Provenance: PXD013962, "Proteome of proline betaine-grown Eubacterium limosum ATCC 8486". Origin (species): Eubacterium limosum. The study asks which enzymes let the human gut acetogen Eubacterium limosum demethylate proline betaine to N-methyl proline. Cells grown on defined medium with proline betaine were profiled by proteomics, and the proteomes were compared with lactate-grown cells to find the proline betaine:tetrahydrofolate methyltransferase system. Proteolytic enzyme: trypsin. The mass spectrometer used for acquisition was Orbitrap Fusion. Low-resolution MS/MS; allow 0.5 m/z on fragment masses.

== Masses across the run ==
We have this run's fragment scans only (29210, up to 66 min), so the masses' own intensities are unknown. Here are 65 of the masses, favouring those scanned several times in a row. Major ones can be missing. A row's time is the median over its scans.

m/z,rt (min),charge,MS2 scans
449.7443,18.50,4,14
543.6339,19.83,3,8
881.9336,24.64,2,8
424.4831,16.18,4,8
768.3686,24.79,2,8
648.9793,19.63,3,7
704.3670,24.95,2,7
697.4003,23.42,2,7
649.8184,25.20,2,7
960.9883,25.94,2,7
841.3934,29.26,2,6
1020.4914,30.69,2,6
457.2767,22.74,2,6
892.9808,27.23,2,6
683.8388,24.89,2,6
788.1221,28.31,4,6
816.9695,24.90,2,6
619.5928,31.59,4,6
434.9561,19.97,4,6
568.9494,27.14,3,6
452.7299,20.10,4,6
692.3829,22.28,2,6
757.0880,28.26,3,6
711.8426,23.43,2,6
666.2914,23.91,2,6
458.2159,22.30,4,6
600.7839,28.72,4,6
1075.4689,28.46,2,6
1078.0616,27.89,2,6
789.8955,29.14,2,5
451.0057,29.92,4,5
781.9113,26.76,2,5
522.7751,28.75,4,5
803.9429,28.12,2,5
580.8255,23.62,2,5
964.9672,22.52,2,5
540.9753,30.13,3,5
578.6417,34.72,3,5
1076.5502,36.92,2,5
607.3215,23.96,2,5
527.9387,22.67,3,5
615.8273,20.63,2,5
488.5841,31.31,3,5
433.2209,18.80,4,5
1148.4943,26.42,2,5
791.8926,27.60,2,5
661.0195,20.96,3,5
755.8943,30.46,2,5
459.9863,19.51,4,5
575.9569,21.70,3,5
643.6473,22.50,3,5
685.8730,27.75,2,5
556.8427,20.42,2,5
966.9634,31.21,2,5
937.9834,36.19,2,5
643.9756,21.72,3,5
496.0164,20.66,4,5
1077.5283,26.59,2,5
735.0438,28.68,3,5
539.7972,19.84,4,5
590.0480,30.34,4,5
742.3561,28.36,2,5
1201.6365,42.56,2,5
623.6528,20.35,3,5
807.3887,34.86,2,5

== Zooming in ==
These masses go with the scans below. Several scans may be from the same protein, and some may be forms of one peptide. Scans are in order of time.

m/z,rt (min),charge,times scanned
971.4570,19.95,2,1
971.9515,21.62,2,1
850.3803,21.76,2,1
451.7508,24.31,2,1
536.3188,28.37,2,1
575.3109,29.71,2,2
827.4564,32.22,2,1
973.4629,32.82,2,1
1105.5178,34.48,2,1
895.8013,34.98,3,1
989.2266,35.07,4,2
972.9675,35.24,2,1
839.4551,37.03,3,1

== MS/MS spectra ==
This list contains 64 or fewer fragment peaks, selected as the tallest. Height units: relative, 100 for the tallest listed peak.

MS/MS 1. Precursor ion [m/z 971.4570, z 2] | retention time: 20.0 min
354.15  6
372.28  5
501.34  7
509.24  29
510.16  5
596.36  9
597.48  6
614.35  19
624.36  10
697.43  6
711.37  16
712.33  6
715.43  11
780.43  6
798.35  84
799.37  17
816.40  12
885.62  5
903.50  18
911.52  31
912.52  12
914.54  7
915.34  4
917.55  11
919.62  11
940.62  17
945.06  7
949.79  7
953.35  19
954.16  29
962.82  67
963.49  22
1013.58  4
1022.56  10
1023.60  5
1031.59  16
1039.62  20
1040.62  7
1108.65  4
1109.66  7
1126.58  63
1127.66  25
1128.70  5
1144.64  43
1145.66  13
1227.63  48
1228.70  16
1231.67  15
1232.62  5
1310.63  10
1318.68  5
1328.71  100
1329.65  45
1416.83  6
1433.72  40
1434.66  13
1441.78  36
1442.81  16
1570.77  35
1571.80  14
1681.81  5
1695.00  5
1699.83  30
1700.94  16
Fragment annotation: {"y4": 509.24, "y5": 624.36, "y6": 711.37, "y7": 798.35, "y8": 911.52, "y9": 1039.62, "y10": 1126.58, "y11": 1227.63, "y12": 1328.71, "y13": 1441.78, "y14": 1570.77, "y15": 1699.83, "y16²⁺": 914.54, "b3": 372.28, "b4": 501.34, "b5": 614.35, "b6": 715.43, "b7": 816.40, "b8": 903.50, "b9": 1031.59, "b10": 1144.64, "b11": 1231.67, "b12": 1318.68, "b13": 1433.72, "b15": 1695.00, "y7-H2O": 780.43, "y9-NH3": 1022.56, "y10-H2O": 1108.65, "y10-NH3": 1109.66, "y12-H2O": 1310.63, "y15-H2O": 1681.81, "b3-H2O": 354.15, "b5-H2O": 596.36, "b6-H2O": 697.43, "b8-H2O": 885.62, "b9-H2O": 1013.58, "b13-NH3": 1416.83, "p-H2O²⁺": 962.82, "y4 13C": 510.16, "y6 13C": 712.33, "y8 13C": 912.52, "y9-NH3 13C": 1023.60, "y9 13C": 1040.62, "b10 13C": 1145.66, "y11 13C": 1228.70, "b11 13C": 1232.62, "y12 13C": 1329.65, "b13 13C": 1434.66, "y13 13C": 1442.81, "y14 13C": 1571.80, "y15 13C": 1700.94}
ID: NKEEITTSQISSDTC[Carbamidomethyl]TK
Match probability: 99%

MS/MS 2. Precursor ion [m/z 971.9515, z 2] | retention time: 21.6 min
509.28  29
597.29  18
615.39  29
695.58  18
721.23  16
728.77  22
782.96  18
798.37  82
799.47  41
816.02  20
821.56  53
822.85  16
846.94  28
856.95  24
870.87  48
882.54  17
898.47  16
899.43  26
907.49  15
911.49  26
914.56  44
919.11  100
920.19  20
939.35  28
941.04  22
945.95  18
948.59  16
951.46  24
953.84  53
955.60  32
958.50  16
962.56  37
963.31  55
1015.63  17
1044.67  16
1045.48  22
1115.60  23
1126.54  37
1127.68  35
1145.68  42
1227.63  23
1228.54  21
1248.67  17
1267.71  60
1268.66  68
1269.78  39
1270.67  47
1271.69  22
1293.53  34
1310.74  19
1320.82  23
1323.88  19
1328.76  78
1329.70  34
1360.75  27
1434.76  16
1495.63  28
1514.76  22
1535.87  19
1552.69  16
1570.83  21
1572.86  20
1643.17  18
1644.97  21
Against scan 1, this peptide measures about 0.99 Da heavier. Shared peaks include scan 1's y4, y7, y8, y10, y11, y12, y14 and y16²⁺.
Fragment annotation: {"y4": 509.28, "y7": 798.37, "y8": 911.49, "y10": 1126.54, "y11": 1227.63, "y12": 1328.76, "y14": 1570.83, "y16²⁺": 914.56, "b5": 615.39, "b10": 1145.68, "b13": 1434.76, "b14": 1535.87, "b5-H2O": 597.29, "p-H2O²⁺": 963.31, "y7 13C": 799.47, "y11 13C": 1228.54, "y12 13C": 1329.70}
ID: N[Deamidated]KEEITTSQISSDTC[Carbamidomethyl]TK
Match probability: 98%

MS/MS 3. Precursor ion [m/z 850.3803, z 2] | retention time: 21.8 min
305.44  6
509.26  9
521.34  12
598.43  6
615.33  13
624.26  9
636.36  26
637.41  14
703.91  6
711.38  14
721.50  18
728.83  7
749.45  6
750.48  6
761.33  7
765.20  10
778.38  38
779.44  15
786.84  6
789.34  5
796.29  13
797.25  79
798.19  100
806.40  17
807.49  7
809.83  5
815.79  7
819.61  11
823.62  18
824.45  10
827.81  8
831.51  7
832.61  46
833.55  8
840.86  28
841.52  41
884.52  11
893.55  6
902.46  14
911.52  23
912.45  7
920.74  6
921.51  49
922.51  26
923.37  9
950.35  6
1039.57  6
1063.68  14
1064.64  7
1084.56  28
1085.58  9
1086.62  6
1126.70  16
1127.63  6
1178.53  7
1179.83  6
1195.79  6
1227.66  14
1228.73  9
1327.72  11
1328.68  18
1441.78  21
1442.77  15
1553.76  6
Relative to scan 1, the neutral mass is about 242.15 Da lighter. Recurring here: that scan's y6, y7, y8, y9, y10, y11, y12 and y13. Moved by the same mass: that scan's b9 to 789.34 (b7 here), b10 to 902.46 (b8 here).
Fragment annotation: {"y4": 509.26, "y5": 624.26, "y6": 711.38, "y7": 798.19, "y8": 911.52, "y9": 1039.57, "y10": 1126.70, "y11": 1227.66, "y12": 1328.68, "y13": 1441.78, "y13²⁺": 721.50, "b7": 789.34, "b8": 902.46, "y8-H2O": 893.55, "b8-H2O": 884.52, "p-H2O²⁺": 841.52, "y8 13C": 912.45, "y10 13C": 1127.63, "y11 13C": 1228.73, "y13 13C": 1442.77}
ID: EEITTSQISSDTC[Carbamidomethyl]TK
Match probability: 90%

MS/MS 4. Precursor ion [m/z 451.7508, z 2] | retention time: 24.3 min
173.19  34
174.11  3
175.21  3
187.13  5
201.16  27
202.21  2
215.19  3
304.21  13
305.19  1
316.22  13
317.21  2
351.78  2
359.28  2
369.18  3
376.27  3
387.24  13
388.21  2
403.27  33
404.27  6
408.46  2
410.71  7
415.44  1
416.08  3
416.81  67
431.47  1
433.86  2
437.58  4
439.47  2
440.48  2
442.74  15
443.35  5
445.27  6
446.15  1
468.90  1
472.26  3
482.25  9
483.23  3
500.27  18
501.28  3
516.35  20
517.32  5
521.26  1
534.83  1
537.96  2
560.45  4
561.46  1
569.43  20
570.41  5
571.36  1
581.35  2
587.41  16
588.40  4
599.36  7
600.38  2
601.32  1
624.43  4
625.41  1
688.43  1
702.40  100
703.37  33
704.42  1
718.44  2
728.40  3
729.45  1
Fragment annotation: {"y1": 175.21, "y2": 304.21, "y3": 403.27, "y4": 516.35, "y5": 587.41, "y6": 702.40, "b2": 201.16, "b3": 316.22, "b4": 387.24, "b5": 500.27, "b6": 599.36, "b7": 728.40, "y5-H2O": 569.43, "b4-H2O": 369.18, "b5-H2O": 482.25, "b6-H2O": 581.35, "a2": 173.19, "p-H2O²⁺": 442.74, "b4 13C": 388.21, "y3 13C": 404.27, "b5-H2O 13C": 483.23, "b5 13C": 501.28, "y4 13C": 517.32, "y5 13C": 588.40, "b6 13C": 600.38, "y6 13C": 703.37, "b7 13C": 729.45}
ID: SLDALVER
Match probability: 99%

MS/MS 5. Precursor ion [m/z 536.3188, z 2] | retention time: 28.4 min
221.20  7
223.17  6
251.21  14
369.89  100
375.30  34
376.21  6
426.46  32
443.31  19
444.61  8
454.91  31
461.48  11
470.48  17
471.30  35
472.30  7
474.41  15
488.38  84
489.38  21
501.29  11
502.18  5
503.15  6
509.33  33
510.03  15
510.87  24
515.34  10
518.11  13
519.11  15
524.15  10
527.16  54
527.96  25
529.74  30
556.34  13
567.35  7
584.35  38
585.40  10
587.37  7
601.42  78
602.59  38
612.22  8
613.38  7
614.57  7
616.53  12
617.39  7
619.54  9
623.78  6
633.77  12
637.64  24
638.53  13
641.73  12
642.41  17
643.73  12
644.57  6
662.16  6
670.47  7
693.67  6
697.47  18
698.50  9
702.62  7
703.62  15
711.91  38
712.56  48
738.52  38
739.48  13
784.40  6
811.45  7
Fragment annotation: {"y3": 375.30, "y4": 488.38, "y5": 601.42, "y6": 738.52, "y6²⁺": 369.89, "y7²⁺": 426.46, "y8²⁺": 454.91, "b2": 221.20, "b4": 471.30, "b5": 584.35, "b6": 697.47, "b7": 784.40, "b5-NH3": 567.35, "a4": 443.31, "a5": 556.34, "p-H2O²⁺": 527.16, "y3 13C": 376.21, "b4 13C": 472.30, "y4 13C": 489.38, "b5 13C": 585.40, "y5 13C": 602.59, "b6 13C": 698.50, "y6 13C": 739.48}
ID: YGLHILSLR
Match probability: 99%

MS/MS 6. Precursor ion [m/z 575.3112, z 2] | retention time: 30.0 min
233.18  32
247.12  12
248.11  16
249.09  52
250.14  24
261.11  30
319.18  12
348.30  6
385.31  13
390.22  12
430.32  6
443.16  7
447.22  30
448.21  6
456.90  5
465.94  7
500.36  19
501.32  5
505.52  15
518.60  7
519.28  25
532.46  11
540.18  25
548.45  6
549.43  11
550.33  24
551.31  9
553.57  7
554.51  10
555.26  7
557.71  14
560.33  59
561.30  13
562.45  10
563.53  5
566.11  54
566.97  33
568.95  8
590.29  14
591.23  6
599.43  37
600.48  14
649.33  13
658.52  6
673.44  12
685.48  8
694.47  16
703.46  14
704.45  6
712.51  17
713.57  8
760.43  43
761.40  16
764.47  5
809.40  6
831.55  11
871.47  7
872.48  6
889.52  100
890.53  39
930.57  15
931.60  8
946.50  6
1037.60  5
Fragment annotation: {"y3": 319.18, "y4": 447.22, "y5": 560.33, "y6": 673.44, "y7": 760.43, "y8": 889.52, "b2": 261.11, "b3": 390.22, "b5": 590.29, "b6": 703.46, "b7": 831.55, "b8": 946.50, "y8-H2O": 871.47, "b6-H2O": 685.48, "a2": 233.18, "p-H2O²⁺": 566.11, "y4 13C": 448.21, "y5 13C": 561.30, "b5 13C": 591.23, "b6 13C": 704.45, "y7 13C": 761.40, "y8 13C": 890.53}
ID: LFESLLQDGK
Match probability: 99%

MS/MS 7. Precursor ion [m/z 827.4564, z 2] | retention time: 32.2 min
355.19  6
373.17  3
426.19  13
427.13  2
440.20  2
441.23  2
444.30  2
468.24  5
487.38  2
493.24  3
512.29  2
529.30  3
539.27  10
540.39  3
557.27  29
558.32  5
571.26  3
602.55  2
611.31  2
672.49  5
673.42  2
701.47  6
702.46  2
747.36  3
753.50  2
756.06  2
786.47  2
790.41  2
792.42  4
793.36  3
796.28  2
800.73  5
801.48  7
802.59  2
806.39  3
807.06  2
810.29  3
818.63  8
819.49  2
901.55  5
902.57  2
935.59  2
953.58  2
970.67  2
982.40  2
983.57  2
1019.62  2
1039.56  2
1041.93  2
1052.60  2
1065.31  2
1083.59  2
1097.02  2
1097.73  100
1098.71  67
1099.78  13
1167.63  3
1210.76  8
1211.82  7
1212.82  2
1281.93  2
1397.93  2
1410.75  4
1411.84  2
Fragment annotation: {"y5": 487.38, "y7": 701.47, "y9": 901.55, "y11": 1097.73, "y12": 1210.76, "y13": 1281.93, "b4": 373.17, "b5": 444.30, "b6": 557.27, "b10": 953.58, "b11": 1052.60, "b12": 1167.63, "b4-H2O": 355.19, "b5-H2O": 426.19, "b6-H2O": 539.27, "a6": 529.30, "p-H2O²⁺": 818.63, "b5-H2O 13C": 427.13, "b6-H2O 13C": 540.39, "b6 13C": 558.32, "y7 13C": 702.46, "y9 13C": 902.57, "y11 13C": 1098.71, "y12 13C": 1211.82}
ID: EGADALPVTVVDGAVLK
Match probability: 99%

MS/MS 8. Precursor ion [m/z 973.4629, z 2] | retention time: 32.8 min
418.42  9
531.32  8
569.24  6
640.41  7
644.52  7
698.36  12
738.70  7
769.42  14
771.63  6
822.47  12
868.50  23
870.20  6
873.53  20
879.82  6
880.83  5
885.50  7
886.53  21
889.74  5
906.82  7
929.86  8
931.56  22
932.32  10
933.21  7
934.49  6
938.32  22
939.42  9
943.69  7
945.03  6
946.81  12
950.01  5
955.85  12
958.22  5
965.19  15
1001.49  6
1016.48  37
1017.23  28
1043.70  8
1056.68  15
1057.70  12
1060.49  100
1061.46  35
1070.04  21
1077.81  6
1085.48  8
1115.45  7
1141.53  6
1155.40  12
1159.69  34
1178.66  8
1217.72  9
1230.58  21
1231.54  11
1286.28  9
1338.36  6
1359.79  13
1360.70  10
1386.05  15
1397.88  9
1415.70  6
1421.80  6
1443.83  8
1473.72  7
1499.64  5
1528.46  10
Fragment annotation: {"y3": 418.42, "y4": 531.32, "y5": 644.52, "y8": 1060.49, "y9": 1159.69, "y10": 1230.58, "y11": 1359.79, "y15²⁺": 873.53, "b9": 886.53, "b10": 1001.49, "b13": 1415.70, "y9-H2O": 1141.53, "b6-H2O": 569.24, "b7-H2O": 698.36, "b8-H2O": 769.42, "b9-H2O": 868.50, "y8 13C": 1061.46, "y10 13C": 1231.54, "y11 13C": 1360.70}
ID: EAGESIEAVN[Deamidated]DWLLENR
Match probability: 95%

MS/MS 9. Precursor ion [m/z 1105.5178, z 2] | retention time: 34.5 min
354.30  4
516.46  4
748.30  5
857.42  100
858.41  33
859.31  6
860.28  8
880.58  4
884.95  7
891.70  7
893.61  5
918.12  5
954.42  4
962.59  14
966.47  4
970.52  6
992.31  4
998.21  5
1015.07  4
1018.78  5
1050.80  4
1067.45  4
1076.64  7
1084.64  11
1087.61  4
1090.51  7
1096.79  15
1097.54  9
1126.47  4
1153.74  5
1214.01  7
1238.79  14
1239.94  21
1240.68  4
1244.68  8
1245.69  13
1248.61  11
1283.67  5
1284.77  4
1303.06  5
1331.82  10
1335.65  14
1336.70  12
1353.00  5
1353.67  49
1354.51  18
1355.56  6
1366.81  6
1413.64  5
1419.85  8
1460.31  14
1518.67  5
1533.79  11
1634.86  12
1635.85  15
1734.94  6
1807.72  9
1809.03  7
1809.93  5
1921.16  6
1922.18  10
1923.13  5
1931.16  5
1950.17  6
Fragment annotation: {"y4": 516.46, "y7": 857.42, "y8": 970.52, "y9": 1084.64, "y10": 1244.68, "y11": 1331.82, "y13": 1533.79, "y14": 1634.86, "b9": 966.47, "b10": 1126.47, "b11": 1240.68, "b12": 1353.67, "b16": 1807.72, "b12-H2O": 1335.65, "p-H2O²⁺": 1096.79, "y7 13C": 858.41, "b12-H2O 13C": 1336.70, "b12 13C": 1354.51, "y14 13C": 1635.85}
ID: SFEIVTDSSC[Carbamidomethyl]NLPEDIIDR
Match probability: 99%

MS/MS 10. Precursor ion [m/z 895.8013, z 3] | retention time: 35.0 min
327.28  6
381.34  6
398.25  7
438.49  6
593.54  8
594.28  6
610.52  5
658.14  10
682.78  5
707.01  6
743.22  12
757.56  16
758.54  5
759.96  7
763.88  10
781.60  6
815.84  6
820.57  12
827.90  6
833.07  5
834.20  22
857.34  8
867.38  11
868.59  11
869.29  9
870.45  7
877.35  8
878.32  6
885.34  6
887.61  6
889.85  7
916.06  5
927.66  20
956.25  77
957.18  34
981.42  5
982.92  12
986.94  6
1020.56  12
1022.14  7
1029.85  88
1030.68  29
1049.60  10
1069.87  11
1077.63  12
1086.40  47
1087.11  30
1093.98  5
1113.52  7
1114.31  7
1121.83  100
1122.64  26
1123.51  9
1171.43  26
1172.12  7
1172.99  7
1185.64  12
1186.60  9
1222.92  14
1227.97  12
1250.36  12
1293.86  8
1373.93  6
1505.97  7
Fragment annotation: {"y10": 1185.64, "y10²⁺": 593.54, "y12²⁺": 707.01, "y13²⁺": 763.88, "y14²⁺": 820.57, "y15²⁺": 877.35, "y16²⁺": 927.66, "y17²⁺": 956.25, "y18²⁺": 1029.85, "y19²⁺": 1086.40, "y20²⁺": 1121.83, "y21²⁺": 1171.43, "y23²⁺": 1250.36, "y23³⁺": 834.20, "y24²⁺": 1293.86, "b19²⁺": 982.92, "b23²⁺": 1227.97, "y18-H2O²⁺": 1020.56, "b4-H2O": 327.28, "b8-H2O": 757.56, "p-H2O³⁺": 889.85, "b8-H2O 13C": 758.54, "y10 13C": 1186.60}
ID: VSGTVAIFGTLLNVKPVMHMDNEGR
Match probability: 98%

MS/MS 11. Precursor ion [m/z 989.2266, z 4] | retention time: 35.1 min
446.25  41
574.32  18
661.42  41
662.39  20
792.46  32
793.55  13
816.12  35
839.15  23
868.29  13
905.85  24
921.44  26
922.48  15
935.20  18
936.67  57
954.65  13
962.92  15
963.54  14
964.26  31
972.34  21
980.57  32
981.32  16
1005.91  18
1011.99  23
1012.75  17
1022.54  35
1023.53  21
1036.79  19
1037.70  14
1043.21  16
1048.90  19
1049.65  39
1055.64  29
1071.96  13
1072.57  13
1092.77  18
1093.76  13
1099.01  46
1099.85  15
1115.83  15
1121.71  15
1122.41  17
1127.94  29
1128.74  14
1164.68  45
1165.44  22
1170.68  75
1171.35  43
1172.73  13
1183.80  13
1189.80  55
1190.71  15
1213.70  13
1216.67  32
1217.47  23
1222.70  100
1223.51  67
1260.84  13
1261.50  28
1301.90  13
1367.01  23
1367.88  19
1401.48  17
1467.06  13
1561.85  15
Fragment annotation: no assignments
ID: unassigned

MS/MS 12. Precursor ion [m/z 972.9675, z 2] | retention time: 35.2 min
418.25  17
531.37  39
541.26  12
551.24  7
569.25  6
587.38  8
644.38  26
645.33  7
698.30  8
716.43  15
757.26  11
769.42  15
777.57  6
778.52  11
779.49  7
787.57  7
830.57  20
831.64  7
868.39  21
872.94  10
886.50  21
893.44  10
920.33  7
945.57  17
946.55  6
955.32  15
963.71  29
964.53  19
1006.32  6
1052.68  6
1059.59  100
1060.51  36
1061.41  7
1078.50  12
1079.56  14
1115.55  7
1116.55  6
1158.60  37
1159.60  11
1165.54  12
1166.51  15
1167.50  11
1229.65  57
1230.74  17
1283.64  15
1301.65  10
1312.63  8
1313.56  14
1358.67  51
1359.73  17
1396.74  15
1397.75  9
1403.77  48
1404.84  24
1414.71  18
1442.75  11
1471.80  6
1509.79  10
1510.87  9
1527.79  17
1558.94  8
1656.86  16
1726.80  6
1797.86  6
Compared with scan 8, the neutral mass is about 0.99 Da lighter. The peaks in common include that scan's b9, y3, y4 and y5.
Fragment annotation: {"y3": 418.25, "y4": 531.37, "y5": 644.38, "y6": 830.57, "y7": 945.57, "y8": 1059.59, "y9": 1158.60, "y10": 1229.65, "y11": 1358.67, "y12": 1471.80, "y13": 1558.94, "y15²⁺": 872.94, "b6": 587.38, "b7": 716.43, "b8": 787.57, "b9": 886.50, "b11": 1115.55, "b12": 1301.65, "b13": 1414.71, "b14": 1527.79, "b15": 1656.86, "y15-H2O": 1726.80, "y16-H2O": 1797.86, "b6-H2O": 569.25, "b7-H2O": 698.30, "b8-H2O": 769.42, "b9-H2O": 868.39, "b12-H2O": 1283.64, "b13-H2O": 1396.74, "b14-H2O": 1509.79, "y5 13C": 645.33, "y6 13C": 831.64, "y7 13C": 946.55, "y8 13C": 1060.51, "y9 13C": 1159.60, "y10 13C": 1230.74, "y11 13C": 1359.73, "b13-H2O 13C": 1397.75, "b14-H2O 13C": 1510.87}
ID: EAGESIEAVNDWLLENR
Match probability: 99%

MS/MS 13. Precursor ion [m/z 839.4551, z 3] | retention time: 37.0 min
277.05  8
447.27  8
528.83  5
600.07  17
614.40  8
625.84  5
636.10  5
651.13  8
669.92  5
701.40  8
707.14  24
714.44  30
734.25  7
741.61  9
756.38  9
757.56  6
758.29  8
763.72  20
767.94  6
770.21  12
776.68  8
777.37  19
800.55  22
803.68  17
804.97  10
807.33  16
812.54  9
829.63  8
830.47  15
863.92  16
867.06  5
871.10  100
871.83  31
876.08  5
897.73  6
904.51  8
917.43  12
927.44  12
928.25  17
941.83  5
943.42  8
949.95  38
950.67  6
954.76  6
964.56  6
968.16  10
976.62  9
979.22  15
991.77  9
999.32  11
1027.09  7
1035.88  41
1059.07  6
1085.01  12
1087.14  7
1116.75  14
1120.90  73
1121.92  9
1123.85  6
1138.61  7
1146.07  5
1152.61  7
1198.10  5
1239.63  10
Fragment annotation: {"y8": 943.42, "y9²⁺": 528.83, "y13²⁺": 707.14, "y14²⁺": 763.72, "y15²⁺": 807.33, "y17²⁺": 871.10, "y18²⁺": 927.44, "y20²⁺": 1035.88, "y21²⁺": 1085.01, "y22²⁺": 1120.90, "b2": 277.05, "b4": 447.27, "b9": 904.51, "y10-NH3": 1152.61, "b7-H2O": 758.29}
ID: IYAVDTLGASLGEGLLVYHAANLR
Match probability: 90%

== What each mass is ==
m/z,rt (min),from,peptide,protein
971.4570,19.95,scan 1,NKEEITTSQISSDTC[Carbamidomethyl]TK,DegV family protein (A0AAC9W1V8)
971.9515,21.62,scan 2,N[Deamidated]KEEITTSQISSDTC[Carbamidomethyl]TK,DegV family protein (A0AAC9W1V8)
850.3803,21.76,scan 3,EEITTSQISSDTC[Carbamidomethyl]TK,DegV family protein (A0AAC9W1V8)
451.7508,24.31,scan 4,SLDALVER,DegV family protein (A0AAC9W1V8)
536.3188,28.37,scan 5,YGLHILSLR,DegV family protein (A0AAC9W1V8)
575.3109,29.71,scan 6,LFESLLQDGK,DegV family protein (A0AAC9W1V8)
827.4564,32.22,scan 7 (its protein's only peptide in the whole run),EGADALPVTVVDGAVLK,arsD (rests on one peptide)
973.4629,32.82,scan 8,EAGESIEAVN[Deamidated]DWLLENR,DegV family protein (A0AAC9W1V8)
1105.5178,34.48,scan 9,SFEIVTDSSC[Carbamidomethyl]NLPEDIIDR,DegV family protein (A0AAC9W1V8)
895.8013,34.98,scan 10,VSGTVAIFGTLLNVKPVMHMDNEGR,DegV family protein (A0AAC9W1V8)
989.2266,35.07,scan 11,unknown,-
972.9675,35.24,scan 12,EAGESIEAVNDWLLENR,DegV family protein (A0AAC9W1V8)
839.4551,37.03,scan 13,IYAVDTLGASLGEGLLVYHAANLR,DegV family protein (A0AAC9W1V8)

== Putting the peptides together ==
- Scans 1, 2, 3, 4, 5, 6, 8, 9, 10, 12 and 13: 9 peptides of DegV family protein (B2M23_02140, A0AAC9W1V8). These scans cover residues 2-29, 57-83, 117-157, 178-202 and 215-222 of its 289 residues.